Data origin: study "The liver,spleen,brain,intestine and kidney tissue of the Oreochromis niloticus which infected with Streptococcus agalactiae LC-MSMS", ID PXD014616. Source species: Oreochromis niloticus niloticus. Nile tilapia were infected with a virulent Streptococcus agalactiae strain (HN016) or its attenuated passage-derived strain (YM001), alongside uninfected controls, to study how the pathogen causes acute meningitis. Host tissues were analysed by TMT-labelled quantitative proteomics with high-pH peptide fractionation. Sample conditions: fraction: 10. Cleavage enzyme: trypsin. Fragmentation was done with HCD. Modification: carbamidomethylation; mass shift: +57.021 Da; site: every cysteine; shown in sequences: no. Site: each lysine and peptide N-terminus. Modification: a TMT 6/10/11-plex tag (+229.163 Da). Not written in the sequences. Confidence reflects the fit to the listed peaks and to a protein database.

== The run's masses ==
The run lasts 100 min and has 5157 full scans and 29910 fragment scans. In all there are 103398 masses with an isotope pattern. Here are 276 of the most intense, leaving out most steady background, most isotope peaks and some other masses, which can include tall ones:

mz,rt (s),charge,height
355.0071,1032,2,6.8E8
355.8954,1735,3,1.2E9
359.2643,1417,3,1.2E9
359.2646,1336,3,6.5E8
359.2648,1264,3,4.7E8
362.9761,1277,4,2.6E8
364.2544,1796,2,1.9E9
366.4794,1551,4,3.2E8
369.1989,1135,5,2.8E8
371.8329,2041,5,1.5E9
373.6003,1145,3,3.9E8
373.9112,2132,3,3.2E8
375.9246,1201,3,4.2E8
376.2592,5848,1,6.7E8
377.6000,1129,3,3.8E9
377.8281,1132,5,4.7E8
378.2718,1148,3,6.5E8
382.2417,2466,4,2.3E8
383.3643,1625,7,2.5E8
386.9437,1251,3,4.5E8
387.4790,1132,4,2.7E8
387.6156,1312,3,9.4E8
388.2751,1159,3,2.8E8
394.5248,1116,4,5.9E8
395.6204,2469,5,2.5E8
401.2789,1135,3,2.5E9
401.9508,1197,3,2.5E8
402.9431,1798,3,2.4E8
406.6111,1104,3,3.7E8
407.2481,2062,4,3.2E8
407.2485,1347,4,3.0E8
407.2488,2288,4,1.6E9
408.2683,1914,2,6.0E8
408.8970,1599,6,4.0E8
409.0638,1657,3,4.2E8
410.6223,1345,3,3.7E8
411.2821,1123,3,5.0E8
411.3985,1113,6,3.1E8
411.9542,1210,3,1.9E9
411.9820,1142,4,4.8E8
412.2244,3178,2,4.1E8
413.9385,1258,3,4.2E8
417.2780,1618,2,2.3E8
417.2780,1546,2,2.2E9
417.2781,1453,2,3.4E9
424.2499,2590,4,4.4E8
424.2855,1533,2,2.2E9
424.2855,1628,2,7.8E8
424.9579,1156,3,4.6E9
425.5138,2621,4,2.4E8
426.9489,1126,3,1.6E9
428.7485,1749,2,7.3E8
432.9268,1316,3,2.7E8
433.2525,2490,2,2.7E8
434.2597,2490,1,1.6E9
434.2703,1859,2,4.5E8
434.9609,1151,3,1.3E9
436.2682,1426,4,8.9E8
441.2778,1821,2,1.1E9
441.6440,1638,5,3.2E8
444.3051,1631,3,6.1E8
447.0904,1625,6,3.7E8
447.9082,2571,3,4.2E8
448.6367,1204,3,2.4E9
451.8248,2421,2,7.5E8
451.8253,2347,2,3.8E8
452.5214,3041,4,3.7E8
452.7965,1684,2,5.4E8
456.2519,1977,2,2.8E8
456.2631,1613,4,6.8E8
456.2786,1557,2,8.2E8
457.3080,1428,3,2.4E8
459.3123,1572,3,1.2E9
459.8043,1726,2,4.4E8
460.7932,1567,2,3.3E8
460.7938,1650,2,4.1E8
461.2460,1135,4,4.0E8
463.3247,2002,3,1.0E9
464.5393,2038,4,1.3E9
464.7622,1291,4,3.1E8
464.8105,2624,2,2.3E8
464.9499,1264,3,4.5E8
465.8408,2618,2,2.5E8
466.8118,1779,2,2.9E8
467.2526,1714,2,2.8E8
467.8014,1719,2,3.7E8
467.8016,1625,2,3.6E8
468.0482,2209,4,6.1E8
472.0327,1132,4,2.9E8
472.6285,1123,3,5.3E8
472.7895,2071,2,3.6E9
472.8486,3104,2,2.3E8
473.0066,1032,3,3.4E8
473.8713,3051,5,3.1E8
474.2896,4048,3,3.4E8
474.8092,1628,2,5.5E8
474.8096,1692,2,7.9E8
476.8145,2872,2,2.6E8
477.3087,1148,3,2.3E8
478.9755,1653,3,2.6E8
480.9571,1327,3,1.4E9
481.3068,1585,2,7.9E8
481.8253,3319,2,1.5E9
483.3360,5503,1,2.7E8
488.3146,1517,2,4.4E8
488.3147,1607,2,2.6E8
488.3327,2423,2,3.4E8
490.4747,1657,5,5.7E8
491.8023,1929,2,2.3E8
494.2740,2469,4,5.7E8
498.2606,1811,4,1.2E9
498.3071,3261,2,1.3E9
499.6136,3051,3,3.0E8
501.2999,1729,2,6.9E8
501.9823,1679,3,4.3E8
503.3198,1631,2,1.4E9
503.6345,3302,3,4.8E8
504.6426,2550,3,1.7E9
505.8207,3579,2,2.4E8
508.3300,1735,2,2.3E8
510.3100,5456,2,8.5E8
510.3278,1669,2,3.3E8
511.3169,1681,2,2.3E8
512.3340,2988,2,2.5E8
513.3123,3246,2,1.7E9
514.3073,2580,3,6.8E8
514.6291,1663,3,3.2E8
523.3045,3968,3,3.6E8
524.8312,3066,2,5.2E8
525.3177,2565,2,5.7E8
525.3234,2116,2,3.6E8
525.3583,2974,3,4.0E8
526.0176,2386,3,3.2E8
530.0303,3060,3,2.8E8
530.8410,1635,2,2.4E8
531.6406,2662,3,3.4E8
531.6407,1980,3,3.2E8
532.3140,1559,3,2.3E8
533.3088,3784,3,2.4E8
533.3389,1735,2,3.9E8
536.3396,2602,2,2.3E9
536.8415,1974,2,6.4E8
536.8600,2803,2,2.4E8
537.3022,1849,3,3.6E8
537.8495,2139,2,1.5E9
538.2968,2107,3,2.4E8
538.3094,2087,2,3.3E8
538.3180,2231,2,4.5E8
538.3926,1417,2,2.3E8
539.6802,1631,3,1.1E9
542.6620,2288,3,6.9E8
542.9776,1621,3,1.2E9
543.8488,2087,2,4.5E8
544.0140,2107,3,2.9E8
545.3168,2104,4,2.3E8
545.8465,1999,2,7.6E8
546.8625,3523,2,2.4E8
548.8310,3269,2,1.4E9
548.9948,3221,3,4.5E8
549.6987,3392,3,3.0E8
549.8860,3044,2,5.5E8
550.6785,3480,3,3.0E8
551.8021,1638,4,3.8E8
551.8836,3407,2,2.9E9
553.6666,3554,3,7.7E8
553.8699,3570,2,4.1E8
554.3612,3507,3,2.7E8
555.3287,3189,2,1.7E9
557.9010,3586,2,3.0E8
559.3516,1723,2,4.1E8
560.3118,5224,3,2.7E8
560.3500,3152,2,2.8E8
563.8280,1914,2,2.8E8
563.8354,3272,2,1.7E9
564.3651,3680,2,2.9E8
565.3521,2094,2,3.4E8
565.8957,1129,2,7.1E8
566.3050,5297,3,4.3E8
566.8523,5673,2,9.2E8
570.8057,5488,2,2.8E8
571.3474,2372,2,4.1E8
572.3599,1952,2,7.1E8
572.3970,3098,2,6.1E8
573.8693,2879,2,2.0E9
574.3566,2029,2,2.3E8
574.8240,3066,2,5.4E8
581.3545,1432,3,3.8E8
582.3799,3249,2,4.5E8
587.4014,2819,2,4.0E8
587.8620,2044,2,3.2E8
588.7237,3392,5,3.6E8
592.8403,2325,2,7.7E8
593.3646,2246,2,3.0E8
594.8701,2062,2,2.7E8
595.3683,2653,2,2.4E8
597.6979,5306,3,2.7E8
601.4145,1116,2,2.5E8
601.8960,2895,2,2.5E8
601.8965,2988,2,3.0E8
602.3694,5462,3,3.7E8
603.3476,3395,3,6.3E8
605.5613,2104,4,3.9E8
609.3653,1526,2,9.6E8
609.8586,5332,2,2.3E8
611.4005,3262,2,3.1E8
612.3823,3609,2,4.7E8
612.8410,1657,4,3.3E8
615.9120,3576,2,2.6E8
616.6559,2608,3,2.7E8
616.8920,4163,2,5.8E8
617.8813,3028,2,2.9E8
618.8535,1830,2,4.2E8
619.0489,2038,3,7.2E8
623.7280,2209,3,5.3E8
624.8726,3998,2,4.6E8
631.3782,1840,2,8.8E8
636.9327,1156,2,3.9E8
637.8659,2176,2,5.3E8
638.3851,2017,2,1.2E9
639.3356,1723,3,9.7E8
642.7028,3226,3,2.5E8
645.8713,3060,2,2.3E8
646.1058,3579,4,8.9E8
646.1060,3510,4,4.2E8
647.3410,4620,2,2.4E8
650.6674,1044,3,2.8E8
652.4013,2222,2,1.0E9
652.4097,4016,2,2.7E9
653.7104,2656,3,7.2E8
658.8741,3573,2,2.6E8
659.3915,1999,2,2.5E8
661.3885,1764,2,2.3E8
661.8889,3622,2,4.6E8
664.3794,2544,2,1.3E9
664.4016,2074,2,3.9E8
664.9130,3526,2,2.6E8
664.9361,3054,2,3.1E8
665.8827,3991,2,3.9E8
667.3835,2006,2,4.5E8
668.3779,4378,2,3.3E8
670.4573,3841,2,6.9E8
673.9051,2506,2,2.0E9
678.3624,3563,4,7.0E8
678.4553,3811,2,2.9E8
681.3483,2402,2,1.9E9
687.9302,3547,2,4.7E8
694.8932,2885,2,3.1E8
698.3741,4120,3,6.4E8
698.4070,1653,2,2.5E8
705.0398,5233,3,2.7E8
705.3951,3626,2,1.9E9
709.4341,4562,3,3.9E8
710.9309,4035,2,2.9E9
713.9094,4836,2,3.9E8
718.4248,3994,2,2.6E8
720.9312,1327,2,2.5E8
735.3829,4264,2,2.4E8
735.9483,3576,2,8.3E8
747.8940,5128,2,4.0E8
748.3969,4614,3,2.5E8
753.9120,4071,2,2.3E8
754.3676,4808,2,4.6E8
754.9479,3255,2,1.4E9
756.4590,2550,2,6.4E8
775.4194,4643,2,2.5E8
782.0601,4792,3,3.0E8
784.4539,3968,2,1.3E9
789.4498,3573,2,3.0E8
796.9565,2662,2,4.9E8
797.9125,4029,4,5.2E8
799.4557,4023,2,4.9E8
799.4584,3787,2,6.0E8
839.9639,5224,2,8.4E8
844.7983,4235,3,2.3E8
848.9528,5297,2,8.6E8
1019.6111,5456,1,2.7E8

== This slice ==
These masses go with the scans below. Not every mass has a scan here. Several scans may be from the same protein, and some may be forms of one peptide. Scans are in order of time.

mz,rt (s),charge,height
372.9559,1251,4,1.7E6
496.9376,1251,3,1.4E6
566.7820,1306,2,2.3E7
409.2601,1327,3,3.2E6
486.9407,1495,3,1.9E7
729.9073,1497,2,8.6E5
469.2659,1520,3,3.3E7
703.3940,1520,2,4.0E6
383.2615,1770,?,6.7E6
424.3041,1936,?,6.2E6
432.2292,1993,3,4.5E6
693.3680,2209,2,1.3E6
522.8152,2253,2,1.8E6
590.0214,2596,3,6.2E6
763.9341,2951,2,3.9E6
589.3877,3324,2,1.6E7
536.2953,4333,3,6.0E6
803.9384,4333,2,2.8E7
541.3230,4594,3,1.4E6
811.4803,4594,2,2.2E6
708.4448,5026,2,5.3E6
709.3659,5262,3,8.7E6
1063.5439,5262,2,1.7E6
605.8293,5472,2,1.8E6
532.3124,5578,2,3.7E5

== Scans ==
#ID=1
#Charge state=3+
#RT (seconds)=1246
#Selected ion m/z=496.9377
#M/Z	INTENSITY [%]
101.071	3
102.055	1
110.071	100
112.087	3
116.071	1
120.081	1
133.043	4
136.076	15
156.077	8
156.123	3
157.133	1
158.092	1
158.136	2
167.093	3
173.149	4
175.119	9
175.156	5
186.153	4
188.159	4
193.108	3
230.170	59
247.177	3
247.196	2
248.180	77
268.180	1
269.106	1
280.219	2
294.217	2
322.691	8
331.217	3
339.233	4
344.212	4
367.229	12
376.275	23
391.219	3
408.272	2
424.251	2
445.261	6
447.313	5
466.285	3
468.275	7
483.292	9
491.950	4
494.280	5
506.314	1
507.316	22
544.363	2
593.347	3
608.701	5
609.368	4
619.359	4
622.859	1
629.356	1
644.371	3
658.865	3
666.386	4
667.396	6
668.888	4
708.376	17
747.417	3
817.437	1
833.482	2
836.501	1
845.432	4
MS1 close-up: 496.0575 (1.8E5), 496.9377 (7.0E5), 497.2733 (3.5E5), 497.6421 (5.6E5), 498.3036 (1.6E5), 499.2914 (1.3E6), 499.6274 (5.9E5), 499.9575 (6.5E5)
Interpretation: TYVDHHMK
Posterior probability: 95%
Also possible: n/a
Protein: Arsenite methyltransferase (AS3MT, I3KRF9)
Peak assignments: 376.275 = y1 | 507.316 = y2 | 644.371 = y3 | 322.691 = y3++ | 391.219 = y4++ | 331.217 = b1 | 494.280 = b2 | 593.347 = b3 | 708.376 = b4 | 845.432 = b5 | 466.285 = a2 | 817.437 = a5 | 269.106 = int HM | 110.071 = imm. H | 136.076 = imm. Y | 230.170 = whole tag

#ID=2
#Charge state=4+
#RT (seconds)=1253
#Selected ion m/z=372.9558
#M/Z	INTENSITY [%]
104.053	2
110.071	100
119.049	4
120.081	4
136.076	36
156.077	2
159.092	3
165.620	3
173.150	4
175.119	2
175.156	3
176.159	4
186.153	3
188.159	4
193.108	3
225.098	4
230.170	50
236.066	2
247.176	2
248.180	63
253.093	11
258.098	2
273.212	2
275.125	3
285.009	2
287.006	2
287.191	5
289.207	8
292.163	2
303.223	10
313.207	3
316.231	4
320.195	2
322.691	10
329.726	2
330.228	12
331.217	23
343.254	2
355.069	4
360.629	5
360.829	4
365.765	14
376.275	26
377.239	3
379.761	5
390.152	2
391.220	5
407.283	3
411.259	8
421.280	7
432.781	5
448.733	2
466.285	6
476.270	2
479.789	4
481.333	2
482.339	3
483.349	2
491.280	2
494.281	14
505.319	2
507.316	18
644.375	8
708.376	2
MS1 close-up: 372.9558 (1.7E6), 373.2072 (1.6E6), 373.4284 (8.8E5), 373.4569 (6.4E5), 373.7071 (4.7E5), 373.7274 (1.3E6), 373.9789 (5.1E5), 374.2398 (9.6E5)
Same neutral mass as scan 1, in a different charge state and at about the same time. Shared peaks include that scan's b1, b2, b4, y1, y2, y3, y3++ and y4++.
Interpretation: TYVDHHMK
Posterior probability: 99%
Also possible: n/a
Protein: Arsenite methyltransferase (AS3MT, I3KRF9)
Peak assignments: 376.275 = y1 | 507.316 = y2 | 644.375 = y3 | 322.691 = y3++ | 391.220 = y4++ | 448.733 = y5++ | 331.217 = b1 | 494.281 = b2 | 708.376 = b4 | 476.270 = b2-H2O | 303.223 = a1 | 466.285 = a2 | 225.098 = int DH-CO | 253.093 = int DH | 275.125 = int HH | 390.152 = int DHH | 104.053 = imm. M | 110.071 = imm. H | 136.076 = imm. Y | 230.170 = whole tag

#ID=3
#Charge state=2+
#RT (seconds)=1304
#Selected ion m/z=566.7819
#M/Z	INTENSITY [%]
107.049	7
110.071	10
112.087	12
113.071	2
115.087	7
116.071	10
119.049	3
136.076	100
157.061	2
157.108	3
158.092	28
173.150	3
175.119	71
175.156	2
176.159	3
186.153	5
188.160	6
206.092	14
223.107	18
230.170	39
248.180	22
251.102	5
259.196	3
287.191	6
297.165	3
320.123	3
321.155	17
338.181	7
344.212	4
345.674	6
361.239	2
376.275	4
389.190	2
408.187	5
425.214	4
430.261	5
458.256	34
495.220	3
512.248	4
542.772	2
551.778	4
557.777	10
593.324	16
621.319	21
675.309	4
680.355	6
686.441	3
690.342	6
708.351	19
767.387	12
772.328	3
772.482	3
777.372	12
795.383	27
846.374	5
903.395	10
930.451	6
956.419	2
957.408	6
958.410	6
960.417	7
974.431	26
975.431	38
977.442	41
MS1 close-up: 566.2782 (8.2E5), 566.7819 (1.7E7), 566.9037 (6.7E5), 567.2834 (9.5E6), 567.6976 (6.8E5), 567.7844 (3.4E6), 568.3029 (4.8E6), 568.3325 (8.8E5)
Interpretation: GGNYSSYR
Posterior probability: 99%
Also possible: n/a
Protein: RRM domain-containing protein (A0A669E5I2)
Peak assignments: 175.119 = y1 | 338.181 = y2 | 425.214 = y3 | 512.248 = y4 | 675.309 = y5 | 846.374 = y7 | 287.191 = b1 | 344.212 = b2 | 458.256 = b3 | 621.319 = b4 | 708.351 = b5 | 795.383 = b6 | 157.108 = y1-H2O | 158.092 = y1-NH3 | 321.155 = y2-NH3 | 408.187 = y3-NH3 | 495.220 = y4-NH3 | 772.328 = y6-NH3 | 690.342 = b5-H2O | 777.372 = b6-H2O | 259.196 = a1 | 430.261 = a3 | 593.324 = a4 | 680.355 = a5 | 767.387 = a6 | 557.777 = parent-H2O++ | 223.107 = int YS-CO | 251.102 = int YS | 112.087 = imm. R-NH3 | 136.076 = imm. Y | 230.170 = whole tag

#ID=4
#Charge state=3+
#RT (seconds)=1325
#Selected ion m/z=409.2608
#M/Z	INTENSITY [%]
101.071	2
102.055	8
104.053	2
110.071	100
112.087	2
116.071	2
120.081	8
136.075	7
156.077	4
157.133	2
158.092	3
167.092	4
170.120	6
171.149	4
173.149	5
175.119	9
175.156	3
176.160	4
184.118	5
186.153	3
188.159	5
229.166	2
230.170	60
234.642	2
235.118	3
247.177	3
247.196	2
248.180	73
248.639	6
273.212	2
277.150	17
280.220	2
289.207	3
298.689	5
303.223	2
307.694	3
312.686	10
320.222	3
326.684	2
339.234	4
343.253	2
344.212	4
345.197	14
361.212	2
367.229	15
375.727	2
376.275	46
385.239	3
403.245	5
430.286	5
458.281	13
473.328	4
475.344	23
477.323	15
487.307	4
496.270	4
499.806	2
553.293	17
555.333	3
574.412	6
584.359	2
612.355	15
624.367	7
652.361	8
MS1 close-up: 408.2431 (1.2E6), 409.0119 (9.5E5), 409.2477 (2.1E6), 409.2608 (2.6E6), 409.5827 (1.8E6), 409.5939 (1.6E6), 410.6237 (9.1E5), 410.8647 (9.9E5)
Interpretation: HEGVVVK
Posterior probability: 98%
Also possible: n/a
Protein: Glycine amidinotransferase (GATM, A0A669CI50)
Peak assignments: 376.275 = y1 | 475.344 = y2 | 574.412 = y3 | 367.229 = b1 | 184.118 = b1++ | 496.270 = b2 | 248.639 = b2++ | 553.293 = b3 | 277.150 = b3++ | 652.361 = b4 | 326.684 = b4++ | 339.234 = a1 | 624.367 = a4 | 102.055 = imm. E | 110.071 = imm. H | 230.170 = whole tag

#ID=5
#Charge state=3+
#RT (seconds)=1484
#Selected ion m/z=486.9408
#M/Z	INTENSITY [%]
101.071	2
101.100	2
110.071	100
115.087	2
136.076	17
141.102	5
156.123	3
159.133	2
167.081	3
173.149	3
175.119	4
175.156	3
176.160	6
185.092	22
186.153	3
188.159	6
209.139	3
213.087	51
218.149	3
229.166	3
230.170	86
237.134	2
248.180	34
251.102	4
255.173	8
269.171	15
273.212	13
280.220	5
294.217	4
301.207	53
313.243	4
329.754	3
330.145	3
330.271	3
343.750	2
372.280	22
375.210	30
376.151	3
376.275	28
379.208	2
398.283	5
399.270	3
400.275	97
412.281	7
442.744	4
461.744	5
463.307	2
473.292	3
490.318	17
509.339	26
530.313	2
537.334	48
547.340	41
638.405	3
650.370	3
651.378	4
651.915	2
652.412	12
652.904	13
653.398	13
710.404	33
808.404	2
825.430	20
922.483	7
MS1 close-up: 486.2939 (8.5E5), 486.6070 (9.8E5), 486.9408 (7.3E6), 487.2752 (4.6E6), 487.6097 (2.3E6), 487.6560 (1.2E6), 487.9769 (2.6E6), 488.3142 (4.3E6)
Interpretation: AVHPDYGNK
Posterior probability: 99%
Also possible: n/a
Protein: Catalase (F5CT16)
Peak assignments: 376.275 = y1 | 490.318 = y2 | 547.340 = y3 | 710.404 = y4 | 825.430 = y5 | 922.483 = y6 | 461.744 = y6++ | 301.207 = b1 | 400.275 = b2 | 537.334 = b3 | 269.171 = b3++ | 375.210 = b5++ | 473.292 = y2-NH3 | 530.313 = y3-NH3 | 808.404 = y5-NH3 | 273.212 = a1 | 372.280 = a2 | 509.339 = a3 | 185.092 = int PD-CO | 209.139 = int VH-CO | 213.087 = int PD | 237.134 = int VH | 376.151 = int PDY | 110.071 = imm. H | 136.076 = imm. Y | 230.170 = whole tag

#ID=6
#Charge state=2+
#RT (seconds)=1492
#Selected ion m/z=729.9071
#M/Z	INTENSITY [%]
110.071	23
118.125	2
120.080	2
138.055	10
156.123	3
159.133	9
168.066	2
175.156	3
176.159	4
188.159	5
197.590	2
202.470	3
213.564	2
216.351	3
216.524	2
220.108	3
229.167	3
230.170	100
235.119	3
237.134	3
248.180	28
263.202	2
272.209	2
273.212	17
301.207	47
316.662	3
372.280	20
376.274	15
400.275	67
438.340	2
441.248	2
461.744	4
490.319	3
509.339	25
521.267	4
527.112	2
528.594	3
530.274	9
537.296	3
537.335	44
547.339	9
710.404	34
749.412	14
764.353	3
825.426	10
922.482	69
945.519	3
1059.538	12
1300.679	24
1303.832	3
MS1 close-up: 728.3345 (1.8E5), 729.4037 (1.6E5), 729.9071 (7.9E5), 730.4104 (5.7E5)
The same neutral mass as scan 5, in a different charge state and at about the same time. The peaks in common include scan 5's b3, y1, y2, y3, y4, y5, y6 and y6++.
Interpretation: AVHPDYGNK
Posterior probability: 99%
Also possible: n/a
Protein: Catalase (F5CT16)
Peak assignments: 376.274 = y1 | 490.319 = y2 | 547.339 = y3 | 710.404 = y4 | 825.426 = y5 | 922.482 = y6 | 461.744 = y6++ | 1059.538 = y7 | 530.274 = y7++ | 301.207 = b1 | 400.275 = b2 | 537.335 = b3 | 749.412 = b5 | 521.267 = y7-H2O++ | 273.212 = a1 | 372.280 = a2 | 509.339 = a3 | 235.119 = int HP | 237.134 = int VH | 110.071 = imm. H | 230.170 = whole tag

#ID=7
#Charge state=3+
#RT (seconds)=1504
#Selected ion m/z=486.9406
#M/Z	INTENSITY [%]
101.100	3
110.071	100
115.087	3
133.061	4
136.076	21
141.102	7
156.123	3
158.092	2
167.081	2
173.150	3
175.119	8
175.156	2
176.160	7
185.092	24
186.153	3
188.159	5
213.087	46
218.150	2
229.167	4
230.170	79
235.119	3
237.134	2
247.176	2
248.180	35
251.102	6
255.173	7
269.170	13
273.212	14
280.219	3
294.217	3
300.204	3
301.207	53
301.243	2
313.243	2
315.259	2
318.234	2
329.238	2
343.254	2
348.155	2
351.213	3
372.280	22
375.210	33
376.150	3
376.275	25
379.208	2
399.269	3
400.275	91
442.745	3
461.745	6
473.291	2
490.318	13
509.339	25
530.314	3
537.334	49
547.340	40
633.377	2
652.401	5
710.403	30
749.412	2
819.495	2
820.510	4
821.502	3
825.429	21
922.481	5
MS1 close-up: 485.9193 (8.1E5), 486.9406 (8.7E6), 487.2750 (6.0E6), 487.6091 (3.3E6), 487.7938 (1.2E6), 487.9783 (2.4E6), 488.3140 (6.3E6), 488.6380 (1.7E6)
Same neutral mass as scan 6, in a different charge state and at about the same time. The peaks in common include that scan's b5, y1, y2, y3, y4, y5, y6 and y6++.
Interpretation: AVHPDYGNK
Posterior probability: 99%
Also possible: n/a
Protein: Catalase (F5CT16)
Peak assignments: 376.275 = y1 | 490.318 = y2 | 547.340 = y3 | 710.403 = y4 | 825.429 = y5 | 922.481 = y6 | 461.745 = y6++ | 301.207 = b1 | 400.275 = b2 | 537.334 = b3 | 269.170 = b3++ | 749.412 = b5 | 375.210 = b5++ | 473.291 = y2-NH3 | 530.314 = y3-NH3 | 273.212 = a1 | 372.280 = a2 | 509.339 = a3 | 185.092 = int PD-CO | 213.087 = int PD | 235.119 = int HP | 237.134 = int VH | 376.150 = int PDY | 110.071 = imm. H | 136.076 = imm. Y | 230.170 = whole tag

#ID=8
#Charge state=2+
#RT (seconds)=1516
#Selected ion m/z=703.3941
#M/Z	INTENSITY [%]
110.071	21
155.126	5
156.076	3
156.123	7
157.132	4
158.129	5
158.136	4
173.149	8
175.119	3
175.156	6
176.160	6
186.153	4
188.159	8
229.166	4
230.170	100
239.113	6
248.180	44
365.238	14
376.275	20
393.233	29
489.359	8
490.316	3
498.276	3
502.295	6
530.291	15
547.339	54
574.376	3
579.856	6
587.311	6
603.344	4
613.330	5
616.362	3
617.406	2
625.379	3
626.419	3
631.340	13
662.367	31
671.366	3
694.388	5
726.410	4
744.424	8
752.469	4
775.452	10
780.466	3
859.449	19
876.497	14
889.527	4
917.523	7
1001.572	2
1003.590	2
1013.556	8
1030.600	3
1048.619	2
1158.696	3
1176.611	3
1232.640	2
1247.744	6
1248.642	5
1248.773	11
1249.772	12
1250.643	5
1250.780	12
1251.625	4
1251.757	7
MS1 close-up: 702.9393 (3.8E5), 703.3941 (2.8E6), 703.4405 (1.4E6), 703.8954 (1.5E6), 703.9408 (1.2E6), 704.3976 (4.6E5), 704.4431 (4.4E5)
Interpretation: YHTIN[+0.9840]GNK
Posterior probability: 99%
Also possible: n/a
Protein: RRM domain-containing protein (A0A669E5I2)
Peak assignments: 376.275 = y1 | 490.316 = y2 | 547.339 = y3 | 662.367 = y4 | 775.452 = y5 | 876.497 = y6 | 1013.556 = y7 | 393.233 = b1 | 530.291 = b2 | 631.340 = b3 | 744.424 = b4 | 859.449 = b5 | 498.276 = y7-H2O++ | 613.330 = b3-H2O | 726.410 = b4-H2O | 365.238 = a1 | 502.295 = a2 | 603.344 = a3 | 694.388 = parent-H2O++ | 239.113 = int HT | 110.071 = imm. H | 230.170 = whole tag

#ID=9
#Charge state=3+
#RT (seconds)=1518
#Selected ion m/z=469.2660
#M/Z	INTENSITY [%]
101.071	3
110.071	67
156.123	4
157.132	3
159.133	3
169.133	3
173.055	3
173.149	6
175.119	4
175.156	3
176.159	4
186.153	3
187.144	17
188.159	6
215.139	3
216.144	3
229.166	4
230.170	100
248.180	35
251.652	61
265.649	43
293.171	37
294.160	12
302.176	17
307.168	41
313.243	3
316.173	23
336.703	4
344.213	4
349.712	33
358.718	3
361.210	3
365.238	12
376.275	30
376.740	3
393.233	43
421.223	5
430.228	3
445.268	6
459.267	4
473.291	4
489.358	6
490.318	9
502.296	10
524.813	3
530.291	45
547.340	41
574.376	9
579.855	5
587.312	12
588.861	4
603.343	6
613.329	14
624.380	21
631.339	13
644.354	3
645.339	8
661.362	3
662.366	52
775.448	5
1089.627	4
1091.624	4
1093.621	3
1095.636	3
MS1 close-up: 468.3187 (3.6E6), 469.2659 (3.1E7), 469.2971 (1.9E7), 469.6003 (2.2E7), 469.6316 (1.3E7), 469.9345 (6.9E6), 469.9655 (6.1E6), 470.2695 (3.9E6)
Same neutral mass as scan 8, in a different charge state and at about the same time. The peaks in common include that scan's b1, b2, b3, y1, y2, y3, y4 and y5.
Interpretation: YHTIN[+0.9840]GNK
Posterior probability: 99%
Also possible: n/a
Protein: RRM domain-containing protein (A0A669E5I2)
Peak assignments: 376.275 = y1 | 490.318 = y2 | 547.340 = y3 | 662.366 = y4 | 775.448 = y5 | 393.233 = b1 | 530.291 = b2 | 265.649 = b2++ | 631.339 = b3 | 316.173 = b3++ | 430.228 = b5++ | 473.291 = y2-NH3 | 644.354 = y4-H2O | 645.339 = y4-NH3 | 613.329 = b3-H2O | 307.168 = b3-H2O++ | 421.223 = b5-H2O++ | 365.238 = a1 | 502.296 = a2 | 603.343 = a3 | 173.055 = int N[+0.9840]G | 187.144 = int TI-CO | 215.139 = int TI | 110.071 = imm. H | 230.170 = whole tag

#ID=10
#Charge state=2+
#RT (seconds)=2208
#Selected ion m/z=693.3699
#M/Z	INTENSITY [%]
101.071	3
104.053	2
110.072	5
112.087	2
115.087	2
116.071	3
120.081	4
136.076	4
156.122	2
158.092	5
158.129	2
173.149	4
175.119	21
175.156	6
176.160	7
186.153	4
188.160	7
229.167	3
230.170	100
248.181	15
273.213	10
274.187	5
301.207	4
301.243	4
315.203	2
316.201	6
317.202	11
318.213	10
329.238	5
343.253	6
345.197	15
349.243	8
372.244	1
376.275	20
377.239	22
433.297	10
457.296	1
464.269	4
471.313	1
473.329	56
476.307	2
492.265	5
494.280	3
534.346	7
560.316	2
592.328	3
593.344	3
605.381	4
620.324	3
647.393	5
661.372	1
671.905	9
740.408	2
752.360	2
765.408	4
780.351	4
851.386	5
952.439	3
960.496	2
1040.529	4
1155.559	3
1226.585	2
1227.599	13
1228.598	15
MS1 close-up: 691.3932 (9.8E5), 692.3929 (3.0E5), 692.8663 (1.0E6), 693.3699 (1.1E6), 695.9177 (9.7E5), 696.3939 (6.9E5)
Interpretation: DFQCATGK via the M+1 peak
Posterior probability: 99%
Also possible: n/a
Protein: Rapunzel 4 (rpz4, A0A669DWT8)
Peak assignments: 376.275 = y1 | 433.297 = y2 | 534.346 = y3 | 605.381 = y4 | 765.408 = y5 | 1040.529 = y7 | 345.197 = b1 | 492.265 = b2 | 620.324 = b3 | 780.351 = b4 | 851.386 = b5 | 952.439 = b6 | 317.202 = a1 | 464.269 = a2 | 592.328 = a3 | 752.360 = a4 | 101.071 = imm. Q | 120.081 = imm. F | 230.170 = whole tag

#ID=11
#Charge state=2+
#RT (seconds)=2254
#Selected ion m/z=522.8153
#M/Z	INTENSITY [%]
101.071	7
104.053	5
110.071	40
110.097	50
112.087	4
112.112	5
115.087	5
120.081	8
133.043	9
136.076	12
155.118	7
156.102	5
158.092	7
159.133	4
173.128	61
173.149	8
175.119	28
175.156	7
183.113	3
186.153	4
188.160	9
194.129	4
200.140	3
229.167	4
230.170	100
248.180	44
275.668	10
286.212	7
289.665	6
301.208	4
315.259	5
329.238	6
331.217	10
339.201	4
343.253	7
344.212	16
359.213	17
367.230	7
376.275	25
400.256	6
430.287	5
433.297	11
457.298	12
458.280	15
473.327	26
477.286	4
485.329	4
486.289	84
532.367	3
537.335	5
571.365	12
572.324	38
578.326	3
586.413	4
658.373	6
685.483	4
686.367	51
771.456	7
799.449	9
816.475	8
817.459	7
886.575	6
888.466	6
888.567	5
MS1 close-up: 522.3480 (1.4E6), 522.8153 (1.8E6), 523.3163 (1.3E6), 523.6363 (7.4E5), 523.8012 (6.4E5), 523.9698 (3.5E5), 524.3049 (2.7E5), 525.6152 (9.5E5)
Interpretation: unassigned

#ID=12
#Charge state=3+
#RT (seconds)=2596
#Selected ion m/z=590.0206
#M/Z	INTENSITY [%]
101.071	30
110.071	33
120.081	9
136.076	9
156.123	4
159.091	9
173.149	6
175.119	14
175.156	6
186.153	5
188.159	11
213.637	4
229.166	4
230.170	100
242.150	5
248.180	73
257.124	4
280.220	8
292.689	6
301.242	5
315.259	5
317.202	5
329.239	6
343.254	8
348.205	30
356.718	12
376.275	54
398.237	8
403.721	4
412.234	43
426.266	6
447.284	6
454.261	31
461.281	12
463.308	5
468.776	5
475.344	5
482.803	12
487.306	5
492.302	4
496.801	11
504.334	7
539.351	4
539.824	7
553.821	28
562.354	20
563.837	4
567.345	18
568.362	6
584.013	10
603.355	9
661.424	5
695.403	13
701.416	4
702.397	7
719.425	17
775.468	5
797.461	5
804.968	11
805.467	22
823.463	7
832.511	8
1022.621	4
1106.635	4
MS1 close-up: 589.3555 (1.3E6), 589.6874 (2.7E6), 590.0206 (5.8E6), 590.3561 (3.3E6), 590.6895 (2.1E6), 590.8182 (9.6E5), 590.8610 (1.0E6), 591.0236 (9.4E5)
Interpretation: SHIQQLIQSQK
Posterior probability: 99%
Also possible: n/a
Protein: Rapunzel 4 (rpz4, A0A669DWT8)
Peak assignments: 376.275 = y1 | 504.334 = y2 | 719.425 = y4 | 832.511 = y5 | 317.202 = b1 | 454.261 = b2 | 567.345 = b3 | 695.403 = b4 | 348.205 = b4++ | 823.463 = b5 | 412.234 = b5++ | 468.776 = b6++ | 487.306 = y2-NH3 | 701.416 = y4-H2O | 702.397 = y4-NH3 | 403.721 = b5-NH3++ | 426.266 = a2 | 539.351 = a3 | 584.013 = parent-H2O+++ | 101.071 = imm. Q | 110.071 = imm. H | 230.170 = whole tag

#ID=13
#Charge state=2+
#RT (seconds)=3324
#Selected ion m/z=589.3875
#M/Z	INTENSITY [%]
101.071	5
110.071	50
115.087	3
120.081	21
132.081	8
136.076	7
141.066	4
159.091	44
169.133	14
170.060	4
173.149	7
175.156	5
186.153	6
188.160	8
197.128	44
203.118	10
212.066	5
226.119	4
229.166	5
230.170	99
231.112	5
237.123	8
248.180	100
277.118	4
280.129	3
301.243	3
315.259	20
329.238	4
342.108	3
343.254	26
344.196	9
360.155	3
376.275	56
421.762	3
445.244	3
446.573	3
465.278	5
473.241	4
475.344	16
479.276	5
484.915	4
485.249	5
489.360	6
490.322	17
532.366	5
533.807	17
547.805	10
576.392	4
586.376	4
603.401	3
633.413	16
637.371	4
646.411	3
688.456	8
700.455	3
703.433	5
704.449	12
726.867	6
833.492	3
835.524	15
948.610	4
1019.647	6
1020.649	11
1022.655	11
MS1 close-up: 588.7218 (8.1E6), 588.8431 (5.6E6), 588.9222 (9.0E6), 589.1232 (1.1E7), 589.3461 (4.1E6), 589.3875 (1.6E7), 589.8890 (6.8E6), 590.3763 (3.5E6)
Interpretation: IFVGGVK
Posterior probability: 95%
Also possible: n/a
Protein: RRM domain-containing protein (A0A669E5I2)
Peak assignments: 376.275 = y1 | 475.344 = y2 | 532.366 = y3 | 688.456 = y5 | 835.524 = y6 | 343.254 = b1 | 490.322 = b2 | 646.411 = b4 | 703.433 = b5 | 315.259 = a1 | 120.081 = imm. F | 230.170 = whole tag

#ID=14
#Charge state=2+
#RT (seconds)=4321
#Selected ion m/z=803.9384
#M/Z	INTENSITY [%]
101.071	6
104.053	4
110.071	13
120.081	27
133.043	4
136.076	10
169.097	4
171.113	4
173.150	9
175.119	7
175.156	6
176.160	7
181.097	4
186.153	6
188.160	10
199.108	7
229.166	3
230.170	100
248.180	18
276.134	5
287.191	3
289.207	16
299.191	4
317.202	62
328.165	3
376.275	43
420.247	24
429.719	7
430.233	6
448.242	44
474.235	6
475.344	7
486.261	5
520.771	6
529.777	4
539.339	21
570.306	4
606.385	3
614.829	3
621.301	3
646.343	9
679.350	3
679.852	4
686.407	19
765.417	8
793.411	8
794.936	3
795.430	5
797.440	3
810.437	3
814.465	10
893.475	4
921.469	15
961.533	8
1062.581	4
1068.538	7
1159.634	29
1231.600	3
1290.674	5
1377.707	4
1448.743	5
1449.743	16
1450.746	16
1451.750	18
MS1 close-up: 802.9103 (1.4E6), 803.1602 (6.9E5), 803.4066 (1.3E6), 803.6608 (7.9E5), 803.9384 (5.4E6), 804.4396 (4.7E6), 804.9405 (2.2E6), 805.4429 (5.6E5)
Interpretation: SMPTFQFYK
Posterior probability: 99%
Also possible: n/a
Protein: Thioredoxin (LOC100692805, I3K547)
Peak assignments: 376.275 = y1 | 539.339 = y2 | 686.407 = y3 | 814.465 = y4 | 961.533 = y5 | 1062.581 = y6 | 1159.634 = y7 | 1290.674 = y8 | 317.202 = b1 | 448.242 = b2 | 646.343 = b4 | 793.411 = b5 | 921.469 = b6 | 1068.538 = b7 | 1231.600 = b8 | 797.440 = y4-NH3 | 430.233 = b2-H2O | 289.207 = a1 | 420.247 = a2 | 765.417 = a5 | 893.475 = a6 | 794.936 = parent-H2O++ | 795.430 = parent-NH3++ | 171.113 = int PT-CO | 181.097 = int PT-H2O | 199.108 = int PT | 276.134 = int FQ | 474.235 = int PTFQ | 621.301 = int PTFQF | 101.071 = imm. Q | 104.053 = imm. M | 120.081 = imm. F | 136.076 = imm. Y | 230.170 = whole tag

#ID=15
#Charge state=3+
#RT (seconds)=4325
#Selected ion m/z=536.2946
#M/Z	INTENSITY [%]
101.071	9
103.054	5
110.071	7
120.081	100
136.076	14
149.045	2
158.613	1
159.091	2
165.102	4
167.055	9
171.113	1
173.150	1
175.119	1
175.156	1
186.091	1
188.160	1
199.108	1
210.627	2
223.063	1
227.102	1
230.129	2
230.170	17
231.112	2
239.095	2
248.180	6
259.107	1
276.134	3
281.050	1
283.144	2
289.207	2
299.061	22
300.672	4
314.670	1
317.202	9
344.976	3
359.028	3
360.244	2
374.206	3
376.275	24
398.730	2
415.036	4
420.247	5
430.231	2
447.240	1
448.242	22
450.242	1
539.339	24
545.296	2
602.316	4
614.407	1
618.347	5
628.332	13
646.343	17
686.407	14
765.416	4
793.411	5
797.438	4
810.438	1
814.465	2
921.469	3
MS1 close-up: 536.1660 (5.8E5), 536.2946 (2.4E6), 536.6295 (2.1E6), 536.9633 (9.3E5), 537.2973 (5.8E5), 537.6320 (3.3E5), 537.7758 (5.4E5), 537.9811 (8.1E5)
Same neutral mass as scan 14, in a different charge state and at about the same time. Shared peaks include scan 14's b2, b4, b5, b6, y1, y2, y3 and y4.
Interpretation: SMPTFQFYK
Posterior probability: 99%
Also possible: n/a
Protein: Thioredoxin (LOC100692805, I3K547)
Peak assignments: 376.275 = y1 | 539.339 = y2 | 686.407 = y3 | 814.465 = y4 | 317.202 = b1 | 448.242 = b2 | 545.296 = b3 | 646.343 = b4 | 793.411 = b5 | 921.469 = b6 | 797.438 = y4-NH3 | 430.231 = b2-H2O | 628.332 = b4-H2O | 289.207 = a1 | 420.247 = a2 | 618.347 = a4 | 765.416 = a5 | 171.113 = int PT-CO | 199.108 = int PT | 276.134 = int FQ | 101.071 = imm. Q | 120.081 = imm. F | 136.076 = imm. Y | 230.170 = whole tag

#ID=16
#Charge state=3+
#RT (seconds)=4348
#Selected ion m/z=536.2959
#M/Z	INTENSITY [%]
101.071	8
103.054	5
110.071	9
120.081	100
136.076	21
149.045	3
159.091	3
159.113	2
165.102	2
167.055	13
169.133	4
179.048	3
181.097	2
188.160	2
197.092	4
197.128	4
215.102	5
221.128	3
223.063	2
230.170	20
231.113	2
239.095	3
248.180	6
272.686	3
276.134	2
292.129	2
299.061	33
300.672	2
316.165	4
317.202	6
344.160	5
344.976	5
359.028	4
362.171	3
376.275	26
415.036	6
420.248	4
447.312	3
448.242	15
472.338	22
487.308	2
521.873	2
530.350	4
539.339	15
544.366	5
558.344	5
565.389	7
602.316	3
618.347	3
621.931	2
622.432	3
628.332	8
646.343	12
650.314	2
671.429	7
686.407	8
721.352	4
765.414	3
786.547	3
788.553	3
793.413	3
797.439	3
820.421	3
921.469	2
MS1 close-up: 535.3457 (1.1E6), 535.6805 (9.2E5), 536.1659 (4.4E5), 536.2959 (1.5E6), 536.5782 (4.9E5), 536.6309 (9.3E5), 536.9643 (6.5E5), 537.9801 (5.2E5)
Same neutral mass as scan 14, in a different charge state and at about the same time. Shared peaks include scan 14's b1, b2, b4, b5, b6, y1, y2 and y3.
Interpretation: SMPTFQFYK
Posterior probability: 99%
Also possible: n/a
Protein: Thioredoxin (LOC100692805, I3K547)
Peak assignments: 376.275 = y1 | 539.339 = y2 | 686.407 = y3 | 317.202 = b1 | 448.242 = b2 | 646.343 = b4 | 793.413 = b5 | 921.469 = b6 | 797.439 = y4-NH3 | 628.332 = b4-H2O | 420.248 = a2 | 618.347 = a4 | 765.414 = a5 | 276.134 = int FQ | 101.071 = imm. Q | 120.081 = imm. F | 136.076 = imm. Y | 230.170 = whole tag

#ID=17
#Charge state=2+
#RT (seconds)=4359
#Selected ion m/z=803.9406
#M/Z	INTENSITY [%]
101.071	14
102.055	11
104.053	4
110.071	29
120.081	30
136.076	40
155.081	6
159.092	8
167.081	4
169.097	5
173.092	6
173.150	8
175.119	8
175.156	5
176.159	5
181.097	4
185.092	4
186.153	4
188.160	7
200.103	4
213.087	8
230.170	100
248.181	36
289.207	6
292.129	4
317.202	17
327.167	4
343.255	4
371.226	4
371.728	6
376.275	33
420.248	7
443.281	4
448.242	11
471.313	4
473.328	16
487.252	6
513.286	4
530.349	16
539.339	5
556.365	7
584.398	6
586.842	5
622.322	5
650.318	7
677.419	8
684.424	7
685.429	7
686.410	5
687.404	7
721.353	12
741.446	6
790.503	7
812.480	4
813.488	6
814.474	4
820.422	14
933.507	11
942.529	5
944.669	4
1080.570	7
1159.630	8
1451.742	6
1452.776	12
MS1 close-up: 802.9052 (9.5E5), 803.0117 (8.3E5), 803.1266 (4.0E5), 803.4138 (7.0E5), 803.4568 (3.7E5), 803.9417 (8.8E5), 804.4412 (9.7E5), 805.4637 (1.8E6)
The same neutral mass as scan 16, at another charge and at about the same time. Shared peaks include scan 16's b1, b2, y1, y2 and y3.
Interpretation: SMPTFQFYK
Posterior probability: 99%
Also possible: n/a
Protein: Thioredoxin (LOC100692805, I3K547)
Peak assignments: 376.275 = y1 | 539.339 = y2 | 686.410 = y3 | 1159.630 = y7 | 317.202 = b1 | 448.242 = b2 | 289.207 = a1 | 420.248 = a2 | 101.071 = imm. Q | 104.053 = imm. M | 120.081 = imm. F | 136.076 = imm. Y | 230.170 = whole tag

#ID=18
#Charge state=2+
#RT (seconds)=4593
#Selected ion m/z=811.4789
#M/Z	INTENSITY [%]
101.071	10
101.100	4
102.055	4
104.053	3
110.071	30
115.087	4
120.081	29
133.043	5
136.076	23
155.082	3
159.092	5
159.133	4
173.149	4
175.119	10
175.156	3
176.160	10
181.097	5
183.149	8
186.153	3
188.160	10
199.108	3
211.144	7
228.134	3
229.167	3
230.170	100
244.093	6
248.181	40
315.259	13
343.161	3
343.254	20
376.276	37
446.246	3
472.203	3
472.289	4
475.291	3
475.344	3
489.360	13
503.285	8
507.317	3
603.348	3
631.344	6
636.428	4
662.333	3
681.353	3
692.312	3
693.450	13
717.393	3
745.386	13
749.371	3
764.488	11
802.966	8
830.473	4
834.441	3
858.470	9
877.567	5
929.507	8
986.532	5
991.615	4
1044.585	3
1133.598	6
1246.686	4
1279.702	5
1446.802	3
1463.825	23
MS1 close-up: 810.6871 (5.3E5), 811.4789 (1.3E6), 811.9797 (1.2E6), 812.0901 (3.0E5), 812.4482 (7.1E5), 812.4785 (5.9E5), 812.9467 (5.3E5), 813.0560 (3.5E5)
Interpretation: LCQNLAGFLK
Posterior probability: 99%
Also possible: n/a
Protein: Catalase (F5CT16)
Peak assignments: 376.276 = y1 | 489.360 = y2 | 636.428 = y3 | 693.450 = y4 | 764.488 = y5 | 877.567 = y6 | 991.615 = y7 | 1279.702 = y9 | 343.254 = b1 | 503.285 = b2 | 631.344 = b3 | 745.386 = b4 | 858.470 = b5 | 929.507 = b6 | 986.532 = b7 | 1133.598 = b8 | 1246.686 = b9 | 315.259 = a1 | 475.291 = a2 | 603.348 = a3 | 717.393 = a4 | 830.473 = a5 | 802.966 = parent-NH3++ | 101.071 = imm. Q | 120.081 = imm. F | 133.043 = imm. C(cam) | 230.170 = whole tag

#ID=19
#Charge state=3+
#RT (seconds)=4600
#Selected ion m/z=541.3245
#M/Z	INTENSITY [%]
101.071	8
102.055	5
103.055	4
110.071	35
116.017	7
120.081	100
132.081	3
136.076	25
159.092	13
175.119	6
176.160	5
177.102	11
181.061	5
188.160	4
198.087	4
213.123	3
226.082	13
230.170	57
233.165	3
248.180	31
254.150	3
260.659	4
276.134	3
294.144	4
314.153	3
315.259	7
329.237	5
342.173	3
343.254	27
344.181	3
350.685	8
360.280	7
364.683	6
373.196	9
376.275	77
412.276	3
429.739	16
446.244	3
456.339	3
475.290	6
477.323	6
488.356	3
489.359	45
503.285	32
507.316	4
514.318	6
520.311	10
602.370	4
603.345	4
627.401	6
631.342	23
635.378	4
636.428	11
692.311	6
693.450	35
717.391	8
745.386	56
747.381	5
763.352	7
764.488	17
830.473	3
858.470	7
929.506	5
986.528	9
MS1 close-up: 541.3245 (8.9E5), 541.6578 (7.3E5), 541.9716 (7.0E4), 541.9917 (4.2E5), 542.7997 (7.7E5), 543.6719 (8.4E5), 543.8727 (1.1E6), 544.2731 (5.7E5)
Same neutral mass as scan 18, in a different charge state and at about the same time. The peaks in common include scan 18's b5, b6, b7, y1, y2, y3, y4 and y5.
Interpretation: LCQNLAGFLK
Posterior probability: 90%
Also possible: n/a
Protein: Catalase (F5CT16)
Peak assignments: 376.275 = y1 | 489.359 = y2 | 636.428 = y3 | 693.450 = y4 | 764.488 = y5 | 343.254 = b1 | 503.285 = b2 | 631.342 = b3 | 745.386 = b4 | 858.470 = b5 | 929.506 = b6 | 986.528 = b7 | 315.259 = a1 | 475.290 = a2 | 603.345 = a3 | 717.391 = a4 | 830.473 = a5 | 276.134 = int AGF | 101.071 = imm. Q | 120.081 = imm. F | 230.170 = whole tag

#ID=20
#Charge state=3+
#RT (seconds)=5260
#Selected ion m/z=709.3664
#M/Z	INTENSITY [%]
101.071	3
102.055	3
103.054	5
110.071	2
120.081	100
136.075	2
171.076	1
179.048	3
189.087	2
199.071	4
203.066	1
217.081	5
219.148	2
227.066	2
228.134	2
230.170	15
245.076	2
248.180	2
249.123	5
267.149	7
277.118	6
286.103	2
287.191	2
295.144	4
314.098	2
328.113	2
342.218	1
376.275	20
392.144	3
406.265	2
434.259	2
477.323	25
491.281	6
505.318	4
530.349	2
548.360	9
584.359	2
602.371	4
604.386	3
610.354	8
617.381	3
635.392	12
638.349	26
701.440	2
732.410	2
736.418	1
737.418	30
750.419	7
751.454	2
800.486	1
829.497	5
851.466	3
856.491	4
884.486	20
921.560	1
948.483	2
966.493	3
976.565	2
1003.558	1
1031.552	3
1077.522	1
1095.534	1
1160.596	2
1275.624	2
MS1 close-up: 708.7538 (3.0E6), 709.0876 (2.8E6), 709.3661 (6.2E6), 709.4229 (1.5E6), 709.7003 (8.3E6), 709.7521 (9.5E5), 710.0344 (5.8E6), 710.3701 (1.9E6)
Interpretation: GFGFVFFEDTDSATK
Posterior probability: 99%
Also possible: n/a
Protein: RRM domain-containing protein (A0A669E5I2)
Peak assignments: 376.275 = y1 | 477.323 = y2 | 548.360 = y3 | 635.392 = y4 | 750.419 = y5 | 851.466 = y6 | 966.493 = y7 | 1095.534 = y8 | 287.191 = b1 | 434.259 = b2 | 491.281 = b3 | 638.349 = b4 | 737.418 = b5 | 884.486 = b6 | 1031.552 = b7 | 1160.596 = b8 | 1275.624 = b9 | 530.349 = y3-H2O | 617.381 = y4-H2O | 732.410 = y5-H2O | 948.483 = y7-H2O | 1077.522 = y8-H2O | 406.265 = a2 | 610.354 = a4 | 856.491 = a6 | 1003.558 = a7 | 189.087 = int DT-CO | 199.071 = int DT-H2O | 203.066 = int DS | 217.081 = int DT | 227.066 = int ED-H2O | 245.076 = int ED | 249.123 = int FE-CO | 267.149 = int FF-CO | 277.118 = int FE | 295.144 = int FF | 392.144 = int FED | 102.055 = imm. E | 120.081 = imm. F | 230.170 = whole tag
Looks chimeric with: SALTVQFVQGIFVEK (3+), giving 505.318 = y2 | 602.371 = b4 | 604.386 = y3 | 701.440 = b5 | 751.454 = y4 | 829.497 = b6 | 921.560 = y6 | 976.565 = b7

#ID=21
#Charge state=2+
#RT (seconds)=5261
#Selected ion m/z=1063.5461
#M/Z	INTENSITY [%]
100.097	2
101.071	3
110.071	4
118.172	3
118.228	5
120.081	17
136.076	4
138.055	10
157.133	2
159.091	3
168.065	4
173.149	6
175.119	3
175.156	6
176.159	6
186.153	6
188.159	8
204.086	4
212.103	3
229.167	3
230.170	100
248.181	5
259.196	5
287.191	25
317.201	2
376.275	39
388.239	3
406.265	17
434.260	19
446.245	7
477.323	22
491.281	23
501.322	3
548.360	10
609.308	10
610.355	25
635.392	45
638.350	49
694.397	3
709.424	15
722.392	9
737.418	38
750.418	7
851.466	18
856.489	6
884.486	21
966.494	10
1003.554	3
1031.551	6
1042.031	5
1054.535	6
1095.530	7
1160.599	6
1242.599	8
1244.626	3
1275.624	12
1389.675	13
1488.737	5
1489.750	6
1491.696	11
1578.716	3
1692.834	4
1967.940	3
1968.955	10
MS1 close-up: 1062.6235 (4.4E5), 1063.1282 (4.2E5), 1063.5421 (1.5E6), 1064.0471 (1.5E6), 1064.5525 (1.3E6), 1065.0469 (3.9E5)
Same neutral mass as scan 20, in a different charge state and at about the same time. Recurring here: scan 20's y1, y2, y3, y4, y5, y6, y7 and y8.
Interpretation: GFGFVFFEDTDSATK
Posterior probability: 99%
Also possible: n/a
Protein: RRM domain-containing protein (A0A669E5I2)
Peak assignments: 376.275 = y1 | 477.323 = y2 | 548.360 = y3 | 635.392 = y4 | 750.418 = y5 | 851.466 = y6 | 966.494 = y7 | 1095.530 = y8 | 1242.599 = y9 | 1389.675 = y10 | 1488.737 = y11 | 1692.834 = y13 | 287.191 = b1 | 434.260 = b2 | 491.281 = b3 | 638.350 = b4 | 737.418 = b5 | 884.486 = b6 | 1031.551 = b7 | 1160.599 = b8 | 1275.624 = b9 | 1491.696 = b11 | 1578.716 = b12 | 259.196 = a1 | 406.265 = a2 | 610.355 = a4 | 709.424 = a5 | 856.489 = a6 | 1003.554 = a7 | 1054.535 = parent-H2O++ | 120.081 = imm. F | 230.170 = whole tag | 1489.750 = y11 M+1

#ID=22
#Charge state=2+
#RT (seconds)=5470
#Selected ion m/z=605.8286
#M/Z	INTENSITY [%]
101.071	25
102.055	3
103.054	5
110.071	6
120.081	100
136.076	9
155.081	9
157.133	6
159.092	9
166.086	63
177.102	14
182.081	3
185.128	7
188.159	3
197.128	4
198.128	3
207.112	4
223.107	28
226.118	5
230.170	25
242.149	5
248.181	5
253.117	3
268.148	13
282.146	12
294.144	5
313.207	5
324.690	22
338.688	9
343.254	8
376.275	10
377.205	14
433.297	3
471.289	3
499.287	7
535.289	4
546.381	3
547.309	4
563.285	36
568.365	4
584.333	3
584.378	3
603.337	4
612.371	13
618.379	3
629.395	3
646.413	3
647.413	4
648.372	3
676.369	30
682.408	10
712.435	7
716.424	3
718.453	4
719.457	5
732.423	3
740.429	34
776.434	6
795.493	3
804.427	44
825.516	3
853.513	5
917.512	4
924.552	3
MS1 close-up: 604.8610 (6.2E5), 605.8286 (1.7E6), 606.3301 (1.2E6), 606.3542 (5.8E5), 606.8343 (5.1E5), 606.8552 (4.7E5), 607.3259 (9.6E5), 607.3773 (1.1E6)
Interpretation: M[+15.9949]WLQIAGF
Posterior probability: 99%
Also possible: n/a
Protein: Translocator protein (tspo, A0A669FBI7)
Peak assignments: 166.086 = y1 | 223.107 = y2 | 294.144 = y3 | 535.289 = y5 | 648.372 = y6 | 377.205 = b1 | 563.285 = b2 | 676.369 = b3 | 804.427 = b4 | 917.512 = b5 | 499.287 = b2-CH4SO | 612.371 = b3-CH4SO | 740.429 = b4-CH4SO | 853.513 = b5-CH4SO | 924.552 = b6-CH4SO | 776.434 = a4 | 157.133 = int IA-CO | 185.128 = int IA | 242.149 = int LQ | 101.071 = imm. Q | 120.081 = imm. F | 159.092 = imm. W | 230.170 = whole tag

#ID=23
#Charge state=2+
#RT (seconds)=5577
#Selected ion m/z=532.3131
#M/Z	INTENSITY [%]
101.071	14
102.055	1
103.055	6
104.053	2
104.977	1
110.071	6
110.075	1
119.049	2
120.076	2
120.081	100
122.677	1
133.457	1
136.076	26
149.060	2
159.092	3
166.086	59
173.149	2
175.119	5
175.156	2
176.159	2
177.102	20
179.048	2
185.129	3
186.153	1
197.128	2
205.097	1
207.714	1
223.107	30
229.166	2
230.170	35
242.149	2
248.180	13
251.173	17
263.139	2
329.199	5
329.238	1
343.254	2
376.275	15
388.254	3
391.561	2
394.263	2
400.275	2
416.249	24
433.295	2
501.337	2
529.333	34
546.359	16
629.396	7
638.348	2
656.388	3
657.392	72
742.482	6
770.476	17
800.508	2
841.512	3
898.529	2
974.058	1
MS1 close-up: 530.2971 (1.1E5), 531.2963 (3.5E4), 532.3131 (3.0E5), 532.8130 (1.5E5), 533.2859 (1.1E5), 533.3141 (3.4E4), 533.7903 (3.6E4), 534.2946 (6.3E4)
Against scan 22, the neutral mass is about 147.03 Da lighter. Recurring here: scan 22's y1 and y2. Shifted by that mass: scan 22's b2 to 416.249 (b1 here), b3 to 529.333 (b2 here), b4 to 657.392 (b3 here), b5 to 770.476 (b4 here).
Interpretation: WLQIAGF
Posterior probability: 99%
Also possible: n/a
Protein: Translocator protein (tspo, A0A669FBI7)
Peak assignments: 166.086 = y1 | 223.107 = y2 | 416.249 = b1 | 529.333 = b2 | 657.392 = b3 | 770.476 = b4 | 841.512 = b5 | 898.529 = b6 | 205.097 = y2-H2O | 388.254 = a1 | 501.337 = a2 | 629.396 = a3 | 742.482 = a4 | 185.129 = int IA | 242.149 = int LQ | 101.071 = imm. Q | 120.081 = imm. F | 159.092 = imm. W | 230.170 = whole tag

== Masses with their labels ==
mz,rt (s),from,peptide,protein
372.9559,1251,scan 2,TYVDHHMK,AS3MT
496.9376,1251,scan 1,TYVDHHMK,AS3MT
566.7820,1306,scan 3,GGNYSSYR,RRM domain-containing protein (A0A669E5I2)
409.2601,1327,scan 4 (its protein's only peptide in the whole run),HEGVVVK,GATM (rests on one peptide)
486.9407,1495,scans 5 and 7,AVHPDYGNK,Catalase (F5CT16)
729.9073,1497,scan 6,AVHPDYGNK,Catalase (F5CT16)
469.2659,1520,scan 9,YHTIN[+0.9840]GNK,RRM domain-containing protein (A0A669E5I2)
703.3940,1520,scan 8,YHTIN[+0.9840]GNK,RRM domain-containing protein (A0A669E5I2)
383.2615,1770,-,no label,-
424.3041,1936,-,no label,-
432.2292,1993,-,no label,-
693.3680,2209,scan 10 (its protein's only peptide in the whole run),DFQCATGK via the M+1 peak,rpz4 (rests on one peptide)
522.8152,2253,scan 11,no label,-
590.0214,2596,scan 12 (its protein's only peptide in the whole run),SHIQQLIQSQK,rpz4 (rests on one peptide)
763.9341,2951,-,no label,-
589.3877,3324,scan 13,IFVGGVK,RRM domain-containing protein (A0A669E5I2)
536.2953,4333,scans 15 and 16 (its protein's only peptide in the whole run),SMPTFQFYK,Thioredoxin (I3K547) (rests on one peptide)
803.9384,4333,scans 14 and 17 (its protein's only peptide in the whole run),SMPTFQFYK,Thioredoxin (I3K547) (rests on one peptide)
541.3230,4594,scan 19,LCQNLAGFLK,Catalase (F5CT16)
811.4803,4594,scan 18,LCQNLAGFLK,Catalase (F5CT16)
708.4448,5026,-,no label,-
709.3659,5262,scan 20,GFGFVFFEDTDSATK,RRM domain-containing protein (A0A669E5I2)
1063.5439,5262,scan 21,GFGFVFFEDTDSATK,RRM domain-containing protein (A0A669E5I2)
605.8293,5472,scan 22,M[+15.9949]WLQIAGF,tspo
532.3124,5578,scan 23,WLQIAGF,tspo

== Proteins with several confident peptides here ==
- Scans 3, 8, 9, 13, 20 and 21: 4 peptides of RRM domain-containing protein (A0A669E5I2). These scans cover residues 111-117, 151-165, 171-178 and 280-287 of its 302 residues.
- Scans 5, 6, 7, 18 and 19: 2 peptides of Catalase (F5CT16). These scans cover residues 9-18 and 34-42 of its 77 residues.
- Scans 10 and 12: 2 peptides of Rapunzel 4 (rpz4, A0A669DWT8). These scans cover residues 359-366 and 394-404 of its 460 residues.
- Scans 22 and 23: 2 peptides of Translocator protein (tspo, A0A669FBI7). These scans cover residues 1-8 of its 182 residues.